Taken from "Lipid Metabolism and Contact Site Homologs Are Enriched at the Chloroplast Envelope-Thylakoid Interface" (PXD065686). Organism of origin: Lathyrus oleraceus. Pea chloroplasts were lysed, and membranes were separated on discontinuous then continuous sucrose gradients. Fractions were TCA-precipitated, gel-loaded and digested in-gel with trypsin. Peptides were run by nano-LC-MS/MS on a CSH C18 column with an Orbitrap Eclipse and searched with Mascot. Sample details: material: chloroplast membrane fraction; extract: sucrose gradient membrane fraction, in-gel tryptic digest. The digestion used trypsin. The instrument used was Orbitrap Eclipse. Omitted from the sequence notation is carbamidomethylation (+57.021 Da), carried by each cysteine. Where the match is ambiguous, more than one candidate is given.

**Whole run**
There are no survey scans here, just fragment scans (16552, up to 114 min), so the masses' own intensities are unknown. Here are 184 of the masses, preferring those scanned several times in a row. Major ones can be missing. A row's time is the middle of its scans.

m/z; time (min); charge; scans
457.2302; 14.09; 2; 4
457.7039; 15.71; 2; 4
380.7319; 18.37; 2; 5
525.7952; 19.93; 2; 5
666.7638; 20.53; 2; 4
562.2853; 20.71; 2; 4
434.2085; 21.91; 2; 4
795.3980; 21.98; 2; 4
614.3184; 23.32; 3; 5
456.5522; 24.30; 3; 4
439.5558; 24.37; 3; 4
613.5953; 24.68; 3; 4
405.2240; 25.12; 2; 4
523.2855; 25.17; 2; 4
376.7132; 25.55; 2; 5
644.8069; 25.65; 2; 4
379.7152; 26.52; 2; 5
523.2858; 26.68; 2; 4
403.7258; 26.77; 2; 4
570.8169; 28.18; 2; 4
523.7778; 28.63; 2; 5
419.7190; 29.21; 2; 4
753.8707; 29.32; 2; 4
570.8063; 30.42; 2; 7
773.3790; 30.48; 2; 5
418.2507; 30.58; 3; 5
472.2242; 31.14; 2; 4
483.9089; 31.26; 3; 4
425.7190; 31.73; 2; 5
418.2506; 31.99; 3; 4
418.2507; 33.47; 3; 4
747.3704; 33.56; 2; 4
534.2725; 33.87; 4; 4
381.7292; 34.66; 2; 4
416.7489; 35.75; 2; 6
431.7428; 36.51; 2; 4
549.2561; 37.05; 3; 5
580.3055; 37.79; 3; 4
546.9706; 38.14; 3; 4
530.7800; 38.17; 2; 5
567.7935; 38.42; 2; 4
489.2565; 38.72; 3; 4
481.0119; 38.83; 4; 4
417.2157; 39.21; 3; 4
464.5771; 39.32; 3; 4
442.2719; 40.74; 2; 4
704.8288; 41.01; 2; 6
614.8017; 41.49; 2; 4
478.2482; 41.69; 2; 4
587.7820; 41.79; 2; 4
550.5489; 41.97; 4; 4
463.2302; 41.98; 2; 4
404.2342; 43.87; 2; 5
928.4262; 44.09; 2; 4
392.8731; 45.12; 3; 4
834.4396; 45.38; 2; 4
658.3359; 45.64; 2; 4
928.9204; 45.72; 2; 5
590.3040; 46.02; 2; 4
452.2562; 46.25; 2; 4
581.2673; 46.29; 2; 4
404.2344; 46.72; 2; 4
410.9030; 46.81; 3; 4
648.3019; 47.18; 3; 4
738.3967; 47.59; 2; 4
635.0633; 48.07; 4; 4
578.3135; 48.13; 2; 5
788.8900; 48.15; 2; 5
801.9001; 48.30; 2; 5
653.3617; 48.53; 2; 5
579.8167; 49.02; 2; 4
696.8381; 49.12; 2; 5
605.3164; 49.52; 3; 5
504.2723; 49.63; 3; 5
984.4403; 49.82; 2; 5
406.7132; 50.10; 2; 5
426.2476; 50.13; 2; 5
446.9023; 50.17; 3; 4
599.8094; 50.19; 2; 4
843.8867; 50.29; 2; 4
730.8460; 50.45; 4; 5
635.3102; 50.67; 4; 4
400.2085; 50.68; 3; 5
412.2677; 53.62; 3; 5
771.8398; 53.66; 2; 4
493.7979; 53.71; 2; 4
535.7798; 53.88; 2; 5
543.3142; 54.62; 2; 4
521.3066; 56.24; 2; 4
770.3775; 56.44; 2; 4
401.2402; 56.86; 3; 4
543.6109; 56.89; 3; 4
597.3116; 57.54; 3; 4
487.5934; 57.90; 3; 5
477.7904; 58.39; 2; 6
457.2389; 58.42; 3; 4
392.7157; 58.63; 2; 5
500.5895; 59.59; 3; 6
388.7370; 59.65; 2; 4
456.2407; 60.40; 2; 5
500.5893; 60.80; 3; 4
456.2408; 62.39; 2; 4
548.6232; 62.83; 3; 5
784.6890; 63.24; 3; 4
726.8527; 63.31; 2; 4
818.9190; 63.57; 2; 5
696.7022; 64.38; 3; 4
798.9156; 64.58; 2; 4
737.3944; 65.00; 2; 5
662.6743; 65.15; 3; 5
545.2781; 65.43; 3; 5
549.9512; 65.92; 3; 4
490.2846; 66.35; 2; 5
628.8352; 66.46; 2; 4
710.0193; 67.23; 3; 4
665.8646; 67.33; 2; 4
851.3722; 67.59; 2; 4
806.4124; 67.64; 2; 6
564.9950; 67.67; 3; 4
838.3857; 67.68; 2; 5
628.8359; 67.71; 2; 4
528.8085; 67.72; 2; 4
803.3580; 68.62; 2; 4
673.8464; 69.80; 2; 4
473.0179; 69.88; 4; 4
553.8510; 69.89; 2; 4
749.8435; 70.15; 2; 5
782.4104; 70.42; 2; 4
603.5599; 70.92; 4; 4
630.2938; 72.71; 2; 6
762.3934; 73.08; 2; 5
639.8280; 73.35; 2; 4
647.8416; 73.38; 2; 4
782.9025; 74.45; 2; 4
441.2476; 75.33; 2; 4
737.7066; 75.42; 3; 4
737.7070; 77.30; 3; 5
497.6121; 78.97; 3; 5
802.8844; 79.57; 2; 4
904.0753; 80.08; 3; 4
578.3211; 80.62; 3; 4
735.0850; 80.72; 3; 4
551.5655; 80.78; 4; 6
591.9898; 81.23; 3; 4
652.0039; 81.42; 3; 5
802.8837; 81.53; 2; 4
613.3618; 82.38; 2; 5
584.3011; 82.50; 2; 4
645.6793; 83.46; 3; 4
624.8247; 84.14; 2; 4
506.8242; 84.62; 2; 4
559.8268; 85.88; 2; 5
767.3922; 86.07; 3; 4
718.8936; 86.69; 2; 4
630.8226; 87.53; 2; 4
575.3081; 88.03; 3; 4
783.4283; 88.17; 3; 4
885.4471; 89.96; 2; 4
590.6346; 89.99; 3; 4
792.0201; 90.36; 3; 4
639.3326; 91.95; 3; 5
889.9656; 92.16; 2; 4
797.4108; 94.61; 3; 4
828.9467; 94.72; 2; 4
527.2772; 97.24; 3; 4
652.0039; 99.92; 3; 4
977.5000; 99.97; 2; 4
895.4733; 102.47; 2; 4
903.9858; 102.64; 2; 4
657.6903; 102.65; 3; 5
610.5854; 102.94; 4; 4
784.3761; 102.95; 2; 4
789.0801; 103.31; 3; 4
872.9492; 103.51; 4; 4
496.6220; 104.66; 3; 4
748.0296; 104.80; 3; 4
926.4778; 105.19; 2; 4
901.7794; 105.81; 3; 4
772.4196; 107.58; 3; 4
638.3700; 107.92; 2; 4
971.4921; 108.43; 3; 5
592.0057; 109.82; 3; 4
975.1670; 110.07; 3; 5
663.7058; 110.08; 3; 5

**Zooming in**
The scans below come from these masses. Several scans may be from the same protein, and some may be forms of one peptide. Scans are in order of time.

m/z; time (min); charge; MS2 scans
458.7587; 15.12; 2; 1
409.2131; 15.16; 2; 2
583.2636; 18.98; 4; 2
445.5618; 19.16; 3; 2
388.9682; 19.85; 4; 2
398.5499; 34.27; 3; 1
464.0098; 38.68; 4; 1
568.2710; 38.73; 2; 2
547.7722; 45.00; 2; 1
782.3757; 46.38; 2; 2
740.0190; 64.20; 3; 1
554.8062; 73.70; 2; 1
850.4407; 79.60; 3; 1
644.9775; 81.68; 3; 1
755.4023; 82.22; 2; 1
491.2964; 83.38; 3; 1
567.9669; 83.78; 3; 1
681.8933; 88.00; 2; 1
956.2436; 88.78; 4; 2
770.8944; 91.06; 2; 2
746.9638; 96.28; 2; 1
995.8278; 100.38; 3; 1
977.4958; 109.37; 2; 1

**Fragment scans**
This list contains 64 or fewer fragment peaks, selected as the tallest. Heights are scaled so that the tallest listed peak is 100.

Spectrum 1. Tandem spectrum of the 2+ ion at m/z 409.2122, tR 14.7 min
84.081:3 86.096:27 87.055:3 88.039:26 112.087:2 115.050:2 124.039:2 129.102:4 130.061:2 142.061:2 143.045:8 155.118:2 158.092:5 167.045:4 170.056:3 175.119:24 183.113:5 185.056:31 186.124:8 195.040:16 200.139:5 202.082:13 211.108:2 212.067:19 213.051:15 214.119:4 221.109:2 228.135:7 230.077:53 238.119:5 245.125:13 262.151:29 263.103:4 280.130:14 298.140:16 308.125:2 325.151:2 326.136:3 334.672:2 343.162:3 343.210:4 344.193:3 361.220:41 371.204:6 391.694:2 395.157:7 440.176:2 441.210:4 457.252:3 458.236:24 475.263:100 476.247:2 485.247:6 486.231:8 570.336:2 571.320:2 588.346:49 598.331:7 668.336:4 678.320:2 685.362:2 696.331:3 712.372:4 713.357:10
Assigned peaks:
  175.119 y(1)
  262.151 y(2)
  361.220 y(3)
  475.263 y(4)
  588.346 y(5)
  230.077 b(2)
  343.162 b(3)
  158.092 y(1)-NH3
  245.125 y(2)-NH3
  343.210 y(3)-H2O
  344.193 y(3)-NH3
  457.252 y(4)-H2O
  458.236 y(4)-NH3
  570.336 y(5)-H2O
  571.320 y(5)-NH3
  685.362 y(6)-NH3
  212.067 b(2)-H2O
  213.051 b(2)-NH3
  325.151 b(3)-H2O
  326.136 b(3)-NH3
  440.176 b(4)-NH3
  88.039 a(1)
  202.082 a(2)
  186.124 internal-NV-CO
  200.139 internal-NI-CO
  214.119 internal-NV
  228.135 internal-NI
  86.096 immonium L/I
  87.055 immonium N
  112.087 immonium R-NH3
Candidate: DNINVSR - 99%
From: NADP-dependent oxidoreductase domain-containing protein (KIW84_057180, A0A9D4X0A7)

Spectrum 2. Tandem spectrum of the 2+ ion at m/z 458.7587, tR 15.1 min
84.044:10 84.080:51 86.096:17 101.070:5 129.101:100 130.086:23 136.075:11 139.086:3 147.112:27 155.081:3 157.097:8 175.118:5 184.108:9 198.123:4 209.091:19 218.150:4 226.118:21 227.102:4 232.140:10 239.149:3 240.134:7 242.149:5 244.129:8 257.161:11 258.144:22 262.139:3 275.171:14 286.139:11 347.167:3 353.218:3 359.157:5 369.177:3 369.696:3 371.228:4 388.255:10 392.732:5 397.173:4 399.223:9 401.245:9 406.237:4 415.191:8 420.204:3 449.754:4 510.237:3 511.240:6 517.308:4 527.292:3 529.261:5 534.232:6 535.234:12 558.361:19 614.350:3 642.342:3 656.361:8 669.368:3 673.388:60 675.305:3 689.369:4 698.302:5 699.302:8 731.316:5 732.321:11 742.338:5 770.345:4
Assigned peaks:
  147.112 y(1)
  275.171 y(2)
  388.255 y(3)
  558.361 y(5)
  673.388 y(6)
  401.245 y(7)(2+)
  244.129 b(2)
  359.157 b(3)
  529.261 b(5)
  642.342 b(6)
  129.101 y(1)-H2O
  130.086 y(1)-NH3
  257.161 y(2)-H2O
  258.144 y(2)-NH3
  371.228 y(3)-NH3
  656.361 y(6)-NH3
  392.732 y(7)-NH3(2+)
  226.118 b(2)-H2O
  227.102 b(2)-NH3
  614.350 a(6)
  449.754 p-H2O(2+)
  286.139 internal-N(deam)GL
  399.223 internal-N(deam)GLL
  84.044 immonium Q-NH3
  84.080 immonium K-NH3
  86.096 immonium L/I
  101.070 immonium Q
Candidate: DKN(deam)GLLQK - 99%
From: Peroxygenase 4 (KIW84_061259, A0A9D4W514)

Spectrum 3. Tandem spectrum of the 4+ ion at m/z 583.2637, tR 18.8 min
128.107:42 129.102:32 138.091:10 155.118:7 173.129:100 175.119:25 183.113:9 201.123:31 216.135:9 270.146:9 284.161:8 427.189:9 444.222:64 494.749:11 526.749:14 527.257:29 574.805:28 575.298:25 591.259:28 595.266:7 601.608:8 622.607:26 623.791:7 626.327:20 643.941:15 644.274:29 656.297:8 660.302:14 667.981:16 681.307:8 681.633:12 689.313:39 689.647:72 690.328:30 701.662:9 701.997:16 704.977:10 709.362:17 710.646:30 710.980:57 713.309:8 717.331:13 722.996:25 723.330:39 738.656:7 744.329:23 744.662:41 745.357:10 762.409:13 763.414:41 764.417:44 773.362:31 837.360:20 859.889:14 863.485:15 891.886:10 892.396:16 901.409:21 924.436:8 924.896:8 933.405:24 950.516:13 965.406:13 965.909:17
Assigned peaks:
  175.119 y(1)
  444.222 y(4)
  837.360 y(7)
  526.749 y(9)(2+)
  713.309 y(12)(2+)
  891.886 y(15)(2+)
  965.406 y(16)(2+)
  643.941 y(16)(3+)
  681.633 y(17)(3+)
  710.646 y(18)(3+)
  744.329 y(19)(3+)
  201.123 b(2)
  427.189 y(4)-NH3
  933.405 y(16)-CH4SO(2+)
  183.113 b(2)-H2O
  270.146 b(3)-H2O
  173.129 a(2)
  644.274 y(16)(3+) iso1
  710.980 y(18)(3+) iso1
  744.662 y(19)(3+) iso1
  965.909 y(16)(2+) iso1
Candidate: VTSIM(ox)NDKDEESKMVM(diox)PGDR - 50%; VTSIM(ox)NDKDEESKM(diox)VMPGDR - 40%
The site of the modification is ambiguous.
From: Elongation factor Tu, chloroplastic (tufA, O24310)

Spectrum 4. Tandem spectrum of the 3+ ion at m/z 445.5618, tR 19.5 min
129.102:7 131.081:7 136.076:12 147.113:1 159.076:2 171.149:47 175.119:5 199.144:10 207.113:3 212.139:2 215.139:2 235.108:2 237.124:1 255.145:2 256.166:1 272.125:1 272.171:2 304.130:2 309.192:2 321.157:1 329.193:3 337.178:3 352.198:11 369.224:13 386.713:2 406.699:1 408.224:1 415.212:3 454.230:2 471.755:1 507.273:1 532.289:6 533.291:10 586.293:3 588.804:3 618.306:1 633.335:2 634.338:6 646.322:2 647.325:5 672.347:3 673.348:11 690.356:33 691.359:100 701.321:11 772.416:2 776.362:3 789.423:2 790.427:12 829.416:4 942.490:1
Assigned peaks:
  175.119 y(1)
  272.171 y(2)
  329.193 y(3)
  586.293 y(6)
  701.321 y(7)
  829.416 y(8)
  415.212 y(8)(2+)
  471.755 y(9)(2+)
  507.273 y(10)(2+)
  588.804 y(11)(2+)
  159.076 b(2)
  255.145 y(2)-NH3
  406.699 y(8)-NH3(2+)
  304.130 b(3)-H2O
  131.081 a(2)
  136.076 immonium Y
Candidate: SAYAIKDGAEGPR - 99%
From: Rhodanese-like domain-containing protein 4 (KIW84_045442, A0A9D5ARR1)

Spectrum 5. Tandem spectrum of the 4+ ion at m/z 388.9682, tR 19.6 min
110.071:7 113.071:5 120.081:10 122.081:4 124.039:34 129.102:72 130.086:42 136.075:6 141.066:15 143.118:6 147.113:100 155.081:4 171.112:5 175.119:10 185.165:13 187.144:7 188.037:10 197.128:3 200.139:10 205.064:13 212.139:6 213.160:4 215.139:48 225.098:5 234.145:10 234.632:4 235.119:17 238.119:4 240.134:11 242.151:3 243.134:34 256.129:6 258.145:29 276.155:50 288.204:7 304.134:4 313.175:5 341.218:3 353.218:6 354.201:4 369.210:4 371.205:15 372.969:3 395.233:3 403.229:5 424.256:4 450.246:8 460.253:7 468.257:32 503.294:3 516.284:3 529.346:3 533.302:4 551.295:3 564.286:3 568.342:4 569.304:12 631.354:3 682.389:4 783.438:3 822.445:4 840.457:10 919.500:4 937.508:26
Assigned peaks:
  147.113 y(1)
  234.145 y(2)
  371.205 y(3)
  468.257 y(4)
  234.632 y(4)(2+)
  569.304 y(5)
  682.389 y(6)
  783.438 y(7)
  840.457 y(8)
  937.508 y(9)
  313.175 y(9)(3+)
  533.302 y(10)(2+)
  205.064 b(2)
  304.134 b(3)
  129.102 y(1)-H2O
  130.086 y(1)-NH3
  450.246 y(4)-H2O
  551.295 y(5)-H2O
  822.445 y(8)-H2O
  919.500 y(9)-H2O
  460.253 y(9)-H2O(2+)
  141.066 b(2)-CH4SO
  240.134 b(3)-CH4SO
  353.218 b(4)-CH4SO
  424.256 b(5)-CH4SO
  372.969 p-CH4SO(4+)
  155.081 internal-PG
  185.165 internal-VL-CO
  187.144 internal-TI-CO
  197.128 internal-TI-H2O
  200.139 internal-AK
  213.160 internal-VL
  215.139 internal-TI
  225.098 internal-HS
  235.119 internal-PH
  238.119 internal-PGT-H2O
  256.129 internal-PGT
  369.210 internal-PGTI
  110.071 immonium H
Candidate: GM(ox)VLAKPGTITPHSK - 99%
From: Elongation factor Tu, chloroplastic (tufA, O24310)

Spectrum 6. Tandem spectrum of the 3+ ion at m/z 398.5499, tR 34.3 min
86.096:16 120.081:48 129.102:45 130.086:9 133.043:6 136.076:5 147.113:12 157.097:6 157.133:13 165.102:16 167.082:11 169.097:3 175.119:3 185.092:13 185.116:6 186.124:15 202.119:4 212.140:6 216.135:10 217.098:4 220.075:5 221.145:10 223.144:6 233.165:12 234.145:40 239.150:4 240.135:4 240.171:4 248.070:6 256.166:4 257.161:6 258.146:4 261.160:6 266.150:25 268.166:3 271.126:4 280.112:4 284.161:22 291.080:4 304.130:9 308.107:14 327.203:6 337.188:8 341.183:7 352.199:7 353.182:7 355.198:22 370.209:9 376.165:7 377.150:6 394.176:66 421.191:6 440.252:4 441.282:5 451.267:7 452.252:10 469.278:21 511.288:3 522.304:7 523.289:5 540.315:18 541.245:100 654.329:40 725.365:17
Assigned peaks:
  147.113 y(1)
  234.145 y(2)
  394.176 y(3)
  541.245 y(4)
  271.126 y(4)(2+)
  654.329 y(5)
  725.365 y(6)
  186.124 b(2)
  370.209 b(4)
  469.278 b(5)
  540.315 b(6)
  327.203 b(7)(2+)
  129.102 y(1)-H2O
  130.086 y(1)-NH3
  216.135 y(2)-H2O
  376.165 y(3)-H2O
  377.150 y(3)-NH3
  169.097 b(2)-NH3
  266.150 b(3)-NH3
  352.199 b(4)-H2O
  353.182 b(4)-NH3
  451.267 b(5)-H2O
  452.252 b(5)-NH3
  522.304 b(6)-H2O
  523.289 b(6)-NH3
  441.282 a(5)
  157.097 internal-PS-CO
  167.082 internal-PS-H2O
  185.092 internal-PS
  220.075 internal-CS-CO
  233.165 internal-LF-CO
  240.135 internal-SVA-H2O
  248.070 internal-CS
  258.146 internal-SVA
  261.160 internal-LF
  280.112 internal-FC-CO
  284.161 internal-PSV
  308.107 internal-FC
  355.198 internal-PSVA
  421.191 internal-LFC
  86.096 immonium L/I
  120.081 immonium F
  133.043 immonium C(cam)
Candidate: GKPSVALFCSK - 99%
From: Photosynthetic NDH subunit of subcomplex B 1 (KIW84_076945, A0A9D4VZ51)

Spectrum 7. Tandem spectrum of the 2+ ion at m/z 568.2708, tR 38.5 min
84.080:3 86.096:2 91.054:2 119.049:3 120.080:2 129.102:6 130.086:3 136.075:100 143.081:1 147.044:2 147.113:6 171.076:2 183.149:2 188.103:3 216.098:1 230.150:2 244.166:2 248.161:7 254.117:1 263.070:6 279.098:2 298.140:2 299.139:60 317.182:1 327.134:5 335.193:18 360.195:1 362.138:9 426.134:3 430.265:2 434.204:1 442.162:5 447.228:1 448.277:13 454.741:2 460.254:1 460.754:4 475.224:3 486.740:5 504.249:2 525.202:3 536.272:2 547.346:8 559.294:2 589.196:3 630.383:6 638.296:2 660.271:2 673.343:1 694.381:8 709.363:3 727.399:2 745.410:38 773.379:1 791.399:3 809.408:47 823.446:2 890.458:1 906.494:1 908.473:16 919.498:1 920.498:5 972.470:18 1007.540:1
Assigned peaks:
  147.113 y(1)
  248.161 y(2)
  335.193 y(3)
  448.277 y(4)
  547.346 y(5)
  694.381 y(6)
  809.408 y(7)
  972.470 y(8)
  486.740 y(8)(2+)
  327.134 b(2)
  442.162 b(3)
  589.196 b(4)
  129.102 y(1)-H2O
  130.086 y(1)-NH3
  230.150 y(2)-H2O
  317.182 y(3)-H2O
  430.265 y(4)-H2O
  630.383 y(6)-CH4SO
  745.410 y(7)-CH4SO
  791.399 y(7)-H2O
  908.473 y(8)-CH4SO
  454.741 y(8)-CH4SO(2+)
  525.202 b(4)-CH4SO
  299.139 a(2)
  536.272 p-CH4SO(2+)
  263.070 internal-DM(ox)
  279.098 internal-YD
  360.195 internal-M(ox)VL
  362.138 internal-DM(ox)V
  426.134 internal-YDM(ox)
  447.228 internal-M(ox)VLS
  475.224 internal-DM(ox)VL
  84.080 immonium K-NH3
  86.096 immonium L/I
  136.075 immonium Y
Candidate: YYDM(ox)VLSTK - 99%
From: Photosynthetic NDH subunit of subcomplex B 1 (KIW84_076945, A0A9D4VZ51)

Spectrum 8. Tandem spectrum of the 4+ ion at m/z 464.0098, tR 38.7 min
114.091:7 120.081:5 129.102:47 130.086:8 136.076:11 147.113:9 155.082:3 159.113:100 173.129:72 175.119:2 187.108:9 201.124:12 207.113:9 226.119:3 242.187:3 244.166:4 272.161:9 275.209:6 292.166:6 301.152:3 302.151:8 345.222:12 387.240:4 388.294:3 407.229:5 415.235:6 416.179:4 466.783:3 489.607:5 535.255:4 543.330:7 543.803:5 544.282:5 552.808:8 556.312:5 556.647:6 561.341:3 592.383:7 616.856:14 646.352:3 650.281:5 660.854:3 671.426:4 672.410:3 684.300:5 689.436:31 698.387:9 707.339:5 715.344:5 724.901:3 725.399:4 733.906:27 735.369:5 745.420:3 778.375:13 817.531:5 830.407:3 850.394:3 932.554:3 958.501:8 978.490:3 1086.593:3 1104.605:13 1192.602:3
Assigned peaks:
  147.113 y(1)
  275.209 y(2)
  388.294 y(3)
  592.383 y(5)
  689.436 y(6)
  345.222 y(6)(2+)
  817.531 y(7)
  932.554 y(8)
  466.783 y(8)(2+)
  1104.605 y(10)
  552.808 y(10)(2+)
  616.856 y(11)(2+)
  698.387 y(12)(2+)
  733.906 y(13)(2+)
  489.607 y(13)(3+)
  556.312 y(15)(3+)
  187.108 b(2)
  129.102 y(1)-H2O
  130.086 y(1)-NH3
  672.410 y(6)-NH3
  1086.593 y(10)-H2O
  543.803 y(10)-H2O(2+)
  724.901 y(13)-H2O(2+)
  725.399 y(13)-NH3(2+)
  159.113 a(2)
  155.082 internal-PG
  173.129 internal-SI-CO
  201.124 internal-SI
  242.187 internal-LK
  272.161 internal-SIA
  292.166 internal-YK
  301.152 internal-KGD
  302.151 internal-PGF
  415.235 internal-PGFL
  416.179 internal-KGDD
  543.330 internal-PGFLK
  120.081 immonium F
  136.076 immonium Y
  556.647 y(15)(3+) iso1
Candidate: SVSIAYKGDDKPGFLKK - 99%
From: Rhodanese-like domain-containing protein 4 (KIW84_045442, A0A9D5ARR1)

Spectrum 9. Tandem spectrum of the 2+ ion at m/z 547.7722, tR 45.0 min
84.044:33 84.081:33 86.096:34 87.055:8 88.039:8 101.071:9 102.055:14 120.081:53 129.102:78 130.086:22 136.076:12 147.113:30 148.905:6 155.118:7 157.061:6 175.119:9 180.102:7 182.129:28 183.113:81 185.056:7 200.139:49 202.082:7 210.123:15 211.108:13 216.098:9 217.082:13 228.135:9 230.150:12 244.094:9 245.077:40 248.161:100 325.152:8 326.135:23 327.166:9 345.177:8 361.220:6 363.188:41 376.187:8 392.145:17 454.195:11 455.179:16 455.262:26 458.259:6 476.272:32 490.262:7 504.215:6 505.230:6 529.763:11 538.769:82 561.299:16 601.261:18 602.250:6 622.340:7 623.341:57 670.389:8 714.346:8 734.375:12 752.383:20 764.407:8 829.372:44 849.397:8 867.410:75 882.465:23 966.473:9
Assigned peaks:
  147.113 y(1)
  248.161 y(2)
  363.188 y(3)
  476.272 y(4)
  623.341 y(5)
  752.383 y(6)
  867.410 y(7)
  966.473 y(8)
  228.135 b(2)
  129.102 y(1)-H2O
  130.086 y(1)-NH3
  230.150 y(2)-H2O
  345.177 y(3)-H2O
  458.259 y(4)-H2O
  734.375 y(6)-H2O
  849.397 y(7)-H2O
  210.123 b(2)-H2O
  211.108 b(2)-NH3
  325.152 b(3)-H2O
  326.135 b(3)-NH3
  454.195 b(4)-H2O
  455.179 b(4)-NH3
  601.261 b(5)-H2O
  602.250 b(5)-NH3
  714.346 b(6)-H2O
  829.372 b(7)-H2O
  101.071 a(1)
  200.139 a(2)
  538.769 p-H2O(2+)
  217.082 internal-N(deam)T
  245.077 internal-DE
  376.187 internal-FLN(deam)
  392.145 internal-DEF
  505.230 internal-DEFL
  84.044 immonium E-H2O
  84.081 immonium K-NH3
  86.096 immonium L/I
  88.039 immonium D
  102.055 immonium E
  120.081 immonium F
Candidate: QVDEFLN(deam)TK - 99%
From: Rhodanese-like domain-containing protein 4 (KIW84_045442, A0A9D5ARR1)

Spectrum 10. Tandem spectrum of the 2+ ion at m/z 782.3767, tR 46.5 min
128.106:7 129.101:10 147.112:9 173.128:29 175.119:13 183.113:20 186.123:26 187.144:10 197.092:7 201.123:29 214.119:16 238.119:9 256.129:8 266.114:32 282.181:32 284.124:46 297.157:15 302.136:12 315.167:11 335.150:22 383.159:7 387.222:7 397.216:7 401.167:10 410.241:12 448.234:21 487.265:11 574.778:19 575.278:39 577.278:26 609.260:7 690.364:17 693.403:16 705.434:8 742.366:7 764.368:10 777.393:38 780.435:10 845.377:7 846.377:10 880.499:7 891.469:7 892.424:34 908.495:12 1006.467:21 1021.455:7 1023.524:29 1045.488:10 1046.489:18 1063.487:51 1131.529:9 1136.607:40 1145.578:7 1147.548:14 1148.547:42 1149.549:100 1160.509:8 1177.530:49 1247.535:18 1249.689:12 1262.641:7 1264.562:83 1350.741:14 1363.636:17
Assigned peaks:
  175.119 y(1)
  335.150 y(2)
  448.234 y(3)
  577.278 y(4)
  690.364 y(5)
  777.393 y(6)
  892.424 y(7)
  1006.467 y(8)
  1063.487 y(9)
  1177.530 y(10)
  1264.562 y(11)
  1363.636 y(12)
  201.123 b(2)
  387.222 b(4)
  1045.488 y(9)-H2O
  1160.509 y(10)-NH3
  1247.535 y(11)-NH3
  183.113 b(2)-H2O
  282.181 b(3)-H2O
  173.128 a(2)
Candidate: VTVSNGNDSLEICR - 99%
From: NADP-dependent oxidoreductase domain-containing protein (KIW84_057180, A0A9D4X0A7)
Another precursor seems to contribute: NVTILDQSPHQLAK [z=2] - y(1) 147.112, b(2) 214.119, b(3) 315.167, y(6) 693.403, y(7) 780.435, y(8) 908.495, y(9) 1023.524, y(10) 1136.607, y(11) 1249.689, y(12) 1350.741

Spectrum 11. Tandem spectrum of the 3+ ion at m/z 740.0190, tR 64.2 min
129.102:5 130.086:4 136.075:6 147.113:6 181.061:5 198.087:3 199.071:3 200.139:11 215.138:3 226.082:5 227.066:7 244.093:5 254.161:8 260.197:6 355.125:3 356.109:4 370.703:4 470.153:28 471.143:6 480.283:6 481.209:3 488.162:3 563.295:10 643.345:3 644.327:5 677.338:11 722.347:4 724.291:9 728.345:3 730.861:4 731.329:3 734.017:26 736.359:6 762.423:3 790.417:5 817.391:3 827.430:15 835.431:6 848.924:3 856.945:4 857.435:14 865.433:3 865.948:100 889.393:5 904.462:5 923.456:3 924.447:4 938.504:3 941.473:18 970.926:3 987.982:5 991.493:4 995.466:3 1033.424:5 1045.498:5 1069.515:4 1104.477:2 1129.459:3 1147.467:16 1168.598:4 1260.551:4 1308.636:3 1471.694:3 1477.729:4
Assigned peaks:
  147.113 y(1)
  260.197 y(2)
  480.283 y(4)
  643.345 y(5)
  370.703 y(6)(2+)
  827.430 y(7)
  941.473 y(8)
  1168.598 y(10)
  1477.729 y(13)
  865.948 y(15)(2+)
  923.456 y(16)(2+)
  987.982 y(17)(2+)
  1045.498 y(18)(2+)
  244.093 b(2)
  488.162 b(4)
  129.102 y(1)-H2O
  130.086 y(1)-NH3
  924.447 y(8)-NH3
  730.861 y(13)-NH3(2+)
  856.945 y(15)-H2O(2+)
  857.435 y(15)-NH3(2+)
  226.082 b(2)-H2O
  227.066 b(2)-NH3
  355.125 b(3)-H2O
  356.109 b(3)-NH3
  470.153 b(4)-H2O
  724.291 b(6)-NH3
  1033.424 b(9)-NH3
  1147.467 b(10)-NH3
  1260.551 b(11)-NH3
  889.393 b(16)-H2O(2+)
  970.926 b(17)-H2O(2+)
  734.017 p-H2O(3+)
  254.161 internal-PR
  481.209 internal-PYGY
  563.295 internal-PRPPD
  677.338 internal-PRPPDN
  136.075 immonium Y
Candidate: QDEDPRPPDNLNSPYGYLK - 99%
From: Photosynthetic NDH subunit of subcomplex B 1 (KIW84_076945, A0A9D4VZ51)

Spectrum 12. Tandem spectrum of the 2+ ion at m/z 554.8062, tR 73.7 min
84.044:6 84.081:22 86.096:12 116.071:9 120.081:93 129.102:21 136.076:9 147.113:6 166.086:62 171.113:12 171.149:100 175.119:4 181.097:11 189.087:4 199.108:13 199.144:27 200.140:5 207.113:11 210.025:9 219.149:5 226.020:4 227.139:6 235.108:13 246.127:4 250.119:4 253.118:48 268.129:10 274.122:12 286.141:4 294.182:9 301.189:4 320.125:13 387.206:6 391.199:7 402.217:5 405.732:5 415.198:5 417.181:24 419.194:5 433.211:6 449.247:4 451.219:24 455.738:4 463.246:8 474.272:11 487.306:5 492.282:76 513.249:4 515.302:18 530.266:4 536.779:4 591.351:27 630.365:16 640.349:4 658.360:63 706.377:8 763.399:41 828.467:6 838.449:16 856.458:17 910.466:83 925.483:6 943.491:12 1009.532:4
Assigned peaks:
  147.113 y(1)
  294.182 y(2)
  492.282 y(4)
  591.351 y(5)
  706.377 y(6)
  763.399 y(7)
  910.466 y(8)
  455.738 y(8)(2+)
  1009.532 y(9)
  199.144 b(2)
  129.102 y(1)-H2O
  474.272 y(4)-H2O
  171.149 a(2)
  171.113 internal-PT-CO
  181.097 internal-PT-H2O
  199.108 internal-PT
  320.125 internal-FGD
  419.194 internal-VFGD
  84.081 immonium K-NH3
  120.081 immonium F
Candidate: VVFGDVPTFK - 99%
From: Uncharacterized protein (KIW84_073526, A0A9D4ZVQ1)

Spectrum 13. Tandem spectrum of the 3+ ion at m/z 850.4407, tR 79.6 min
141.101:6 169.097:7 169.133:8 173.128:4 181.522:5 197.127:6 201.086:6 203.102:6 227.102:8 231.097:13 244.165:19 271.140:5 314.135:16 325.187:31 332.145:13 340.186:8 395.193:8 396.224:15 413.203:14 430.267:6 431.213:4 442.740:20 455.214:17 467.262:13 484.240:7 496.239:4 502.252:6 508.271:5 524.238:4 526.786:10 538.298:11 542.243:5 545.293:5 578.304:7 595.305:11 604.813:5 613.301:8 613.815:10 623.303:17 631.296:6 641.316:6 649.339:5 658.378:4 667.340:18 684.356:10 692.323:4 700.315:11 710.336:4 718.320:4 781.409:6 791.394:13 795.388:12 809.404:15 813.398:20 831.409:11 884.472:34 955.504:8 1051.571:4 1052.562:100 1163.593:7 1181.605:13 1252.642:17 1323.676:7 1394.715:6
Assigned peaks:
  244.165 y(2)
  430.267 y(4)
  545.293 y(5)
  658.378 y(6)
  884.472 y(8)
  442.740 y(8)(2+)
  955.504 y(9)
  1052.562 y(10)
  526.786 y(10)(2+)
  1181.605 y(11)
  1252.642 y(12)
  1323.676 y(13)
  1394.715 y(14)
  231.097 b(2)
  332.145 b(3)
  431.213 b(4)
  502.252 b(5)
  631.296 b(6)
  718.320 b(7)
  831.409 b(8)
  1163.593 y(11)-H2O
  314.135 b(3)-H2O
  413.203 b(4)-H2O
  484.240 b(5)-H2O
  700.315 b(7)-H2O
  813.398 b(8)-H2O
  203.102 a(2)
  141.101 internal-PA-CO
  169.097 internal-PA
  169.133 internal-PV-CO
  197.127 internal-PV
  201.086 internal-AE
  227.102 internal-EP
  271.140 internal-QAA
  325.187 internal-PVQ
  340.186 internal-PEI
  395.193 internal-EPAP
  396.224 internal-PVQA
  455.214 internal-PEIN(deam)
  467.262 internal-PVQAA
  538.298 internal-PVQAAA
  542.243 internal-PEIN(deam)S
  623.303 internal-PAPEIN(deam)
  641.316 internal-PEIN(deam)SV
Candidate: TETVAESIPVQAAAEPAPEIN(deam)SVPK - 99%
From: Rhodanese-like domain-containing protein 4 (KIW84_045442, A0A9D5ARR1)

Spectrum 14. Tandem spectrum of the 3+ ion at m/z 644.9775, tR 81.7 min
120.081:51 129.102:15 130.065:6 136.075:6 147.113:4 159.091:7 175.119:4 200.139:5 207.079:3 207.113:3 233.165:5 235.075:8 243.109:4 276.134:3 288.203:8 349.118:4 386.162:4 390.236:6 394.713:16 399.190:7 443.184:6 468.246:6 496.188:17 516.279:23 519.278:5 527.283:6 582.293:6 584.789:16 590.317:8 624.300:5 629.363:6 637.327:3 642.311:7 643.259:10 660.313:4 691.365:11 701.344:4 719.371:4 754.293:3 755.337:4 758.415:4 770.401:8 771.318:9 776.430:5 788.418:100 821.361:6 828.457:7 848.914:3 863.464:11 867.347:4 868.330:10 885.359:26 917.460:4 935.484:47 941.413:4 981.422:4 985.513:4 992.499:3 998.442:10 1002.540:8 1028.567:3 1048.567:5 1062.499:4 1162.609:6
Assigned peaks:
  147.113 y(1)
  390.236 y(3)
  519.278 y(4)
  590.317 y(5)
  691.365 y(6)
  788.418 y(7)
  394.713 y(7)(2+)
  935.484 y(8)
  468.246 y(8)(2+)
  1048.567 y(9)
  1162.609 y(10)
  719.371 y(12)(2+)
  235.075 b(2)
  349.118 b(3)
  496.188 b(4)
  643.259 b(5)
  771.318 b(6)
  885.359 b(7)
  998.442 b(8)
  129.102 y(1)-H2O
  770.401 y(7)-H2O
  516.279 y(9)-NH3(2+)
  637.327 y(11)-NH3(2+)
  754.293 b(6)-NH3
  821.361 b(7)-CH4SO
  867.347 b(7)-H2O
  868.330 b(7)-NH3
  981.422 b(8)-NH3
  207.079 a(2)
  243.109 internal-QN
  276.134 internal-FQ
  399.190 internal-PTAE
  527.283 internal-PTAEK
  642.311 internal-PTAEKD
  120.081 immonium F
Candidate: M(ox)SNFFQNIFPTAEKDK - 99%
From: Uncharacterized protein (KIW84_073526, A0A9D4ZVQ1)

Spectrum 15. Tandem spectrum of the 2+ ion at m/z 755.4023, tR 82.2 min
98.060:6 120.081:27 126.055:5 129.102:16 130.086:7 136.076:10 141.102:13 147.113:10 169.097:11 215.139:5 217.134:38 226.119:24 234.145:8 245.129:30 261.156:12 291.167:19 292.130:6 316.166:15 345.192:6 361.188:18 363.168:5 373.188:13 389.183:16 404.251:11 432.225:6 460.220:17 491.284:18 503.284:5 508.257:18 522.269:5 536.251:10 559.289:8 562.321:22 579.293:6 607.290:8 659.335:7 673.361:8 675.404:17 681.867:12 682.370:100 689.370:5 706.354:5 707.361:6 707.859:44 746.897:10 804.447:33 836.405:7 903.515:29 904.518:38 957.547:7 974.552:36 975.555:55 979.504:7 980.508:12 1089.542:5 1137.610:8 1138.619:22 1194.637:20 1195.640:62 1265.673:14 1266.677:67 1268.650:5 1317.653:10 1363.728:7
Assigned peaks:
  147.113 y(1)
  234.145 y(2)
  291.167 y(3)
  404.251 y(4)
  491.284 y(5)
  562.321 y(6)
  675.404 y(7)
  804.447 y(8)
  903.515 y(9)
  974.552 y(10)
  1137.610 y(11)
  1194.637 y(12)
  1265.673 y(13)
  681.867 y(14)(2+)
  245.129 b(2)
  316.166 b(3)
  373.188 b(4)
  536.251 b(5)
  607.290 b(6)
  706.354 b(7)
  129.102 y(1)-H2O
  130.086 y(1)-NH3
  673.361 y(14)-NH3(2+)
  217.134 a(2)
  345.192 a(4)
  508.257 a(5)
  579.293 a(6)
  226.119 internal-PAG
  292.130 internal-AGY
  363.168 internal-AGYA
  389.183 internal-PAGY
  460.220 internal-PAGYA
  559.289 internal-PAGYAV
  120.081 immonium F
  136.076 immonium Y
Candidate: FPAGYAVEIASLGSK - 99%
From: Photosynthetic NDH subunit of subcomplex B 1 (KIW84_076945, A0A9D4VZ51)

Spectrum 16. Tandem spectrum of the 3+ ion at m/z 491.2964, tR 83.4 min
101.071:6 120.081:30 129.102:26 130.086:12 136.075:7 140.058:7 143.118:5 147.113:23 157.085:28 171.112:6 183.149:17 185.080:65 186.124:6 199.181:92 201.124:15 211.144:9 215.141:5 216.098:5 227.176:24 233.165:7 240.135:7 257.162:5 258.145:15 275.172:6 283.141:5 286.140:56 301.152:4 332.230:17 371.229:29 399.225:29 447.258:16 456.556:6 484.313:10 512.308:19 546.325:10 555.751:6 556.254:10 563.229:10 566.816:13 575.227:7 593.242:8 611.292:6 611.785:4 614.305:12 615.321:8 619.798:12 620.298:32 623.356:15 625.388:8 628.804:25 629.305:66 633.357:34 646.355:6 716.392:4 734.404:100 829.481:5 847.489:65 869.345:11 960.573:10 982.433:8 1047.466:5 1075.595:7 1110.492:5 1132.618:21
Assigned peaks: no ion series assigned
Candidate: not identified

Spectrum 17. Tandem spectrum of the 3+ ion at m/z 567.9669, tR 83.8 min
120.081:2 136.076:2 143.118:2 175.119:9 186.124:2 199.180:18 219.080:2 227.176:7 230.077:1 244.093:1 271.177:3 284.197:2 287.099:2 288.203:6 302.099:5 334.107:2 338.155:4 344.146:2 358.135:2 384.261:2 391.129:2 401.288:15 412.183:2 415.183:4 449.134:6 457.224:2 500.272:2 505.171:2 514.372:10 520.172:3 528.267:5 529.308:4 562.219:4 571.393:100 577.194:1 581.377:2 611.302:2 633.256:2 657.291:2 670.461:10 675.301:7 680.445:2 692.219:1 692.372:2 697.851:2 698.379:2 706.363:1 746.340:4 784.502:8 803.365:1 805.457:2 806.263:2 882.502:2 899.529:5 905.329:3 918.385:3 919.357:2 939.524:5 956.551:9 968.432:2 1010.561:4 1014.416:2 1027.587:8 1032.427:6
Assigned peaks:
  175.119 y(1)
  288.203 y(2)
  401.288 y(3)
  514.372 y(4)
  571.393 y(5)
  670.461 y(6)
  784.502 y(7)
  899.529 y(8)
  956.551 y(9)
  1027.587 y(10)
  227.176 b(2)
  457.224 b(4)
  528.267 b(5)
  675.301 b(6)
  746.340 b(7)
  803.365 b(8)
  918.385 b(9)
  1032.427 b(10)
  271.177 y(2)-NH3
  384.261 y(3)-NH3
  882.502 y(8)-NH3
  939.524 y(9)-NH3
  1010.561 y(10)-NH3
  611.302 b(6)-CH4SO
  657.291 b(6)-H2O
  968.432 b(10)-CH4SO
  1014.416 b(10)-H2O
  199.180 a(2)
  500.272 a(5)
  219.080 internal-AM(ox)
  230.077 internal-DN
  244.093 internal-AGD
  284.197 internal-GLL
  287.099 internal-GDN
  302.099 internal-DDA
  334.107 internal-DAM(ox)
  344.146 internal-LDD
  358.135 internal-AGDN
  391.129 internal-M(ox)AGD
  415.183 internal-LDDA
  449.134 internal-DDAM(ox)
Candidate: ILDDAM(ox)AGDNVGLLLR - 99%
From: Elongation factor Tu, chloroplastic (tufA, O24310)

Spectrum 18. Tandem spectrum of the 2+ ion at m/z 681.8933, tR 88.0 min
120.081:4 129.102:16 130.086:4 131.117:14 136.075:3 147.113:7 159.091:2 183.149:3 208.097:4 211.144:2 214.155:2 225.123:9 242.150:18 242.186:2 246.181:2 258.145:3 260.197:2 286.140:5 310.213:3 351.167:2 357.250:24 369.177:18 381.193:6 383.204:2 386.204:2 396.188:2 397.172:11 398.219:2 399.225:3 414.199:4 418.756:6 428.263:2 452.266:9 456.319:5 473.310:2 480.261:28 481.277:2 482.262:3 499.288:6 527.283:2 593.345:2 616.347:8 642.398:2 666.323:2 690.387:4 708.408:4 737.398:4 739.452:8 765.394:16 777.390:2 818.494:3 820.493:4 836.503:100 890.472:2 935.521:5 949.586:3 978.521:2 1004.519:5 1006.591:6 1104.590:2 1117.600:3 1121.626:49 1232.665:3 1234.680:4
Assigned peaks:
  147.113 y(1)
  246.181 y(2)
  473.310 y(4)
  820.493 y(7)
  935.521 y(8)
  1234.680 y(10)
  242.186 b(2)
  428.263 b(3)
  777.390 b(6)
  890.472 b(7)
  1004.519 b(8)
  1117.600 b(9)
  129.102 y(1)-H2O
  130.086 y(1)-NH3
  120.081 immonium F
  159.091 immonium W
Candidate: KLWDFSINLVK - 90%
From: Short-chain dehydrogenase TIC 32, chloroplastic (TIC32, Q6RVV4)

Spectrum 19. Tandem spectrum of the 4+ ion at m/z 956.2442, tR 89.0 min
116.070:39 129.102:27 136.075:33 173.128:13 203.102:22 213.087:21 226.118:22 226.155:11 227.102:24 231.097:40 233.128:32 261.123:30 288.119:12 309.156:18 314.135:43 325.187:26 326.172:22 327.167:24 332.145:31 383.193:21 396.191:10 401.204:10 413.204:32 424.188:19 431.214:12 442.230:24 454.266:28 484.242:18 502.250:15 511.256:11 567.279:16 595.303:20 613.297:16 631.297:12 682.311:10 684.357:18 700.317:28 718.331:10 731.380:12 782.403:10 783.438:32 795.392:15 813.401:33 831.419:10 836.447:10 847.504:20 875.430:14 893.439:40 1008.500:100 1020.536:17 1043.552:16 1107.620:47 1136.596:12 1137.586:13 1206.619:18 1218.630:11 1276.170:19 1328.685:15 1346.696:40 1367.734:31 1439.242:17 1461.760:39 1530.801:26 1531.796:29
Assigned peaks:
  116.070 y(1)
  442.230 y(4)
  1008.500 y(10)
  1136.596 y(11)
  1461.760 y(14)
  731.380 y(14)(2+)
  231.097 b(2)
  332.145 b(3)
  431.214 b(4)
  502.250 b(5)
  631.297 b(6)
  718.331 b(7)
  226.118 y(2)-H2O
  227.102 y(2)-NH3
  327.167 y(3)-H2O
  511.256 y(5)-H2O
  893.439 y(9)-H2O
  1346.696 y(13)-H2O
  1439.242 y(26)-NH3(2+)
  213.087 b(2)-H2O
  314.135 b(3)-H2O
  413.204 b(4)-H2O
  484.242 b(5)-H2O
  700.317 b(7)-H2O
  813.401 b(8)-H2O
  1137.586 b(11)-H2O
  203.102 a(2)
  226.155 internal-PK
  233.128 internal-PY-CO
  261.123 internal-PY
  288.119 internal-AES
  325.187 internal-PVQ
  326.172 internal-PDL
  383.193 internal-PPTS
  401.204 internal-ETVA
  424.188 internal-YPY
  454.266 internal-PDLK
  567.279 internal-PPTSPS
  136.075 immonium Y
Candidate: TETVAESIPVQPKPLSPYPYYPDLKPPTSPSPTQP - 90%
From: Rhodanese-like domain-containing protein 4 (KIW84_045442, A0A9D5ARR1)

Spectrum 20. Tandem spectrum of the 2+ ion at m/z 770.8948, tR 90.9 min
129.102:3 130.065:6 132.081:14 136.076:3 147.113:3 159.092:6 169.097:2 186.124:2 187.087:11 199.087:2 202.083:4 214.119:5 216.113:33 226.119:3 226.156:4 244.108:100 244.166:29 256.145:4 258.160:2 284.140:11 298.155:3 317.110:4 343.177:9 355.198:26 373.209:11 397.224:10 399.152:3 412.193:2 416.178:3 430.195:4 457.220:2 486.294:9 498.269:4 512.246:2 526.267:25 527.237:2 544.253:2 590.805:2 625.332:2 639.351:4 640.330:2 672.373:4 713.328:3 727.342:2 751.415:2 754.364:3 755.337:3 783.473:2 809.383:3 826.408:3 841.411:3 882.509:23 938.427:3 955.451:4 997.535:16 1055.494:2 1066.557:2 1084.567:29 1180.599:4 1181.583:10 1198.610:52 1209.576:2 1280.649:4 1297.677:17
Assigned peaks:
  147.113 y(1)
  244.166 y(2)
  373.209 y(3)
  486.294 y(4)
  672.373 y(5)
  882.509 y(7)
  997.535 y(8)
  1084.567 y(9)
  1198.610 y(10)
  1297.677 y(11)
  244.108 b(2)
  343.177 b(3)
  457.220 b(4)
  544.253 b(5)
  1055.494 b(9)
  129.102 y(1)-H2O
  226.156 y(2)-H2O
  355.198 y(3)-H2O
  751.415 y(6)-H2O
  1066.557 y(9)-H2O
  1180.599 y(10)-H2O
  1181.583 y(10)-NH3
  590.805 y(10)-H2O(2+)
  1280.649 y(11)-NH3
  755.337 b(7)-NH3
  216.113 a(2)
  186.124 internal-VN-CO
  202.083 internal-NS
  214.119 internal-VN
  256.145 internal-PW-CO
  284.140 internal-PW
  317.110 internal-NSD
  397.224 internal-LPW
  416.178 internal-VNSD
  430.195 internal-NSDL
  526.267 internal-PWIE
  159.092 immonium W
Candidate: GWVNSDLPWIEPK - 99%
From: Rhodanese-like domain-containing protein 4 (KIW84_045442, A0A9D5ARR1)

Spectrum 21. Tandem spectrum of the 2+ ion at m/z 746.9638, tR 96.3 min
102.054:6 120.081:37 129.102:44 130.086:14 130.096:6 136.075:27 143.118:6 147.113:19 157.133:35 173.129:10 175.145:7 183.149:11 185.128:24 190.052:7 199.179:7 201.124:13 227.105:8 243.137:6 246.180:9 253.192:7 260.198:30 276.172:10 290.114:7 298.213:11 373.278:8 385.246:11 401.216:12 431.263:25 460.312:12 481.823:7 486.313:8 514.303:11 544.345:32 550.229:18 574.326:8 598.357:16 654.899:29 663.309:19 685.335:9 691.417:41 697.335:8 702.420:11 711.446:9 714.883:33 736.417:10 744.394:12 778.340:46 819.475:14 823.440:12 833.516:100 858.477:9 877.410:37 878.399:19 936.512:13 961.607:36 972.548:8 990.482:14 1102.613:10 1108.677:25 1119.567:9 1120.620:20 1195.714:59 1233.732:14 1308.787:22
Assigned peaks:
  147.113 y(1)
  260.198 y(2)
  373.278 y(3)
  460.312 y(4)
  833.516 y(7)
  961.607 y(8)
  1108.677 y(9)
  1195.714 y(10)
  598.357 y(10)(2+)
  1308.787 y(11)
  654.899 y(11)(2+)
  711.446 y(12)(2+)
  185.128 b(2)
  298.213 b(3)
  385.246 b(4)
  1120.620 b(10)
  1233.732 b(11)
  129.102 y(1)-H2O
  130.086 y(1)-NH3
  514.303 b(5)-H2O
  1102.613 b(10)-H2O
  157.133 a(2)
  173.129 internal-IS-CO
  201.124 internal-IS
  276.172 internal-FK
  574.326 internal-PLYSI
  120.081 immonium F
  136.075 immonium Y
Candidate: ALISFKPLYSILK - 99%
From: Methyltransferase domain-containing protein (KIW84_073689, A0A9D4VQQ2)

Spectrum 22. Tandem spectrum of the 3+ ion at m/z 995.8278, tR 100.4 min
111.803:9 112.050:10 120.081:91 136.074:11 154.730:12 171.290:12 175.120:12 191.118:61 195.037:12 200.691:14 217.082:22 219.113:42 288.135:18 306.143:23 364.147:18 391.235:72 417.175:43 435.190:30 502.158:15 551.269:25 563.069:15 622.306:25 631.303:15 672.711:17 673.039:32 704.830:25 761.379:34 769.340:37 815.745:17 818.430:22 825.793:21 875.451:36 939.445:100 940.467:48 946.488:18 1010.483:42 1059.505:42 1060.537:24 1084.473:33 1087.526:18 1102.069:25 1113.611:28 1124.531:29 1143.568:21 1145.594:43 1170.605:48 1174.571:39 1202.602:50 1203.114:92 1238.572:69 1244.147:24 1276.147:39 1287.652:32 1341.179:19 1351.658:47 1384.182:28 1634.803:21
Assigned peaks:
  391.235 y(3)
  551.269 y(4)
  622.306 y(5)
  769.340 y(6)
  939.445 y(8)
  1010.483 y(9)
  1124.531 y(10)
  1238.572 y(11)
  1351.658 y(12)
  1102.069 y(20)(2+)
  1145.594 y(21)(2+)
  1202.602 y(22)(2+)
  1276.147 y(23)(2+)
  1384.182 y(25)(2+)
  219.113 b(2)
  306.143 b(3)
  435.190 b(4)
  704.830 b(13)(2+)
  761.379 b(14)(2+)
  1634.803 b(15)
  818.430 y(7)-CH4SO
  875.451 y(8)-CH4SO
  946.488 y(9)-CH4SO
  1174.571 y(11)-CH4SO
  1287.652 y(12)-CH4SO
  1244.147 y(23)-CH4SO(2+)
  288.135 b(3)-H2O
  417.175 b(4)-H2O
  191.118 a(2)
  217.082 internal-SE
  120.081 immonium F
Candidate: FASEFNSSGRPLN(deam)ILINNAGIM(ox)ACPFK - 75%; FASEFN(deam)SSGRPLNILINNAGIM(ox)ACPFK - 10%
The site of the modification is ambiguous.
From: Short-chain dehydrogenase TIC 32, chloroplastic (TIC32, Q6RVV4)

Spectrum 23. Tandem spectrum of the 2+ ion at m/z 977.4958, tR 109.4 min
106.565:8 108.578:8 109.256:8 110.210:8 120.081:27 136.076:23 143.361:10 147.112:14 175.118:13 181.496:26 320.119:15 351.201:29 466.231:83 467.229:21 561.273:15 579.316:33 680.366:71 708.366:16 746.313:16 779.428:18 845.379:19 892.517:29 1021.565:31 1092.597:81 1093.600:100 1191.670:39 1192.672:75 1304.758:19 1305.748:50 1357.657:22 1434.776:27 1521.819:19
Assigned peaks:
  147.112 y(1)
  351.201 y(3)
  466.231 y(4)
  579.316 y(5)
  680.366 y(6)
  779.428 y(7)
  892.517 y(8)
  1021.565 y(9)
  1092.597 y(10)
  1191.670 y(11)
  1304.758 y(12)
  320.119 b(3)
  746.313 b(7)-NH3
  845.379 b(8)-NH3
  1357.657 b(13)-H2O
  120.081 immonium F
  1093.600 y(10) iso1
Candidate: FDGNSELVAELVTLN(deam)GFK - 99%
From: Rhodanese-like domain-containing protein 4 (KIW84_045442, A0A9D5ARR1)

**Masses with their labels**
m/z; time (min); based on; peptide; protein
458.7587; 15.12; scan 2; DKN(deam)GLLQK; Peroxygenase 4 (A0A9D4W514)
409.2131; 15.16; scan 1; DNINVSR; NADP-dependent oxidoreductase domain-containing protein (A0A9D4X0A7)
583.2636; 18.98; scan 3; VTSIM(ox)NDKDEESKMVM(diox)PGDR (site uncertain); tufA
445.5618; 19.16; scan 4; SAYAIKDGAEGPR; Rhodanese-like domain-containing protein 4 (A0A9D5ARR1)
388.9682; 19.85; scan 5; GM(ox)VLAKPGTITPHSK; tufA
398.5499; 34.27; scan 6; GKPSVALFCSK; Photosynthetic NDH subunit of subcomplex B 1 (A0A9D4VZ51)
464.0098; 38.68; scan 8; SVSIAYKGDDKPGFLKK; Rhodanese-like domain-containing protein 4 (A0A9D5ARR1)
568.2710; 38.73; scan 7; YYDM(ox)VLSTK; Photosynthetic NDH subunit of subcomplex B 1 (A0A9D4VZ51)
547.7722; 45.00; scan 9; QVDEFLN(deam)TK; Rhodanese-like domain-containing protein 4 (A0A9D5ARR1)
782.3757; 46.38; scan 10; VTVSNGNDSLEICR; NADP-dependent oxidoreductase domain-containing protein (A0A9D4X0A7)
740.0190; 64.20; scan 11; QDEDPRPPDNLNSPYGYLK; Photosynthetic NDH subunit of subcomplex B 1 (A0A9D4VZ51)
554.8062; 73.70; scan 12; VVFGDVPTFK; Uncharacterized protein (A0A9D4ZVQ1)
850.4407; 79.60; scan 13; TETVAESIPVQAAAEPAPEIN(deam)SVPK; Rhodanese-like domain-containing protein 4 (A0A9D5ARR1)
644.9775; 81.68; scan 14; M(ox)SNFFQNIFPTAEKDK; Uncharacterized protein (A0A9D4ZVQ1)
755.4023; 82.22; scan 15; FPAGYAVEIASLGSK; Photosynthetic NDH subunit of subcomplex B 1 (A0A9D4VZ51)
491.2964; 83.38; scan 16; not assigned; -
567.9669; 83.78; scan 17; ILDDAM(ox)AGDNVGLLLR; tufA
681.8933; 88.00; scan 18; KLWDFSINLVK; TIC32
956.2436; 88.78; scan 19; TETVAESIPVQPKPLSPYPYYPDLKPPTSPSPTQP; Rhodanese-like domain-containing protein 4 (A0A9D5ARR1)
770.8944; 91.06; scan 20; GWVNSDLPWIEPK; Rhodanese-like domain-containing protein 4 (A0A9D5ARR1)
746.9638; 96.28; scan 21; ALISFKPLYSILK; Methyltransferase domain-containing protein (A0A9D4VQQ2)
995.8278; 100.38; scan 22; FASEFNSSGRPLN(deam)ILINNAGIM(ox)ACPFK (site uncertain); TIC32
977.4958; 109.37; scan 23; FDGNSELVAELVTLN(deam)GFK; Rhodanese-like domain-containing protein 4 (A0A9D5ARR1)

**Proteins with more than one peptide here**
- Scans 1 and 10: 2 peptides of NADP-dependent oxidoreductase domain-containing protein (KIW84_057180, A0A9D4X0A7). These scans cover residues 53-66 and 153-159 of its 390 residues.
- Scans 3, 5 and 17: 3 peptides of Elongation factor Tu, chloroplastic (tufA, O24310). These scans cover residues 354-369, 379-393 and 431-450 of its 488 residues.
- Scans 4, 8, 9, 13, 19, 20 and 23: 7 peptides of Rhodanese-like domain-containing protein 4 (KIW84_045442, A0A9D5ARR1). These scans cover residues 181-197, 216-259, 335-343 and 433-492 of its 492 residues.
- Scans 6, 7, 11 and 15: 4 peptides of Photosynthetic NDH subunit of subcomplex B 1 (KIW84_076945, A0A9D4VZ51). These scans cover residues 86-119, 204-212 and 412-422 of its 469 residues.
- Scans 12 and 14: 2 peptides of Uncharacterized protein (KIW84_073526, A0A9D4ZVQ1). These scans cover residues 91-100 and 254-269 of its 306 residues.
- Scans 18 and 22: 2 peptides of Short-chain dehydrogenase TIC 32, chloroplastic (TIC32, Q6RVV4). These scans cover residues 99-125 and 304-314 of its 316 residues.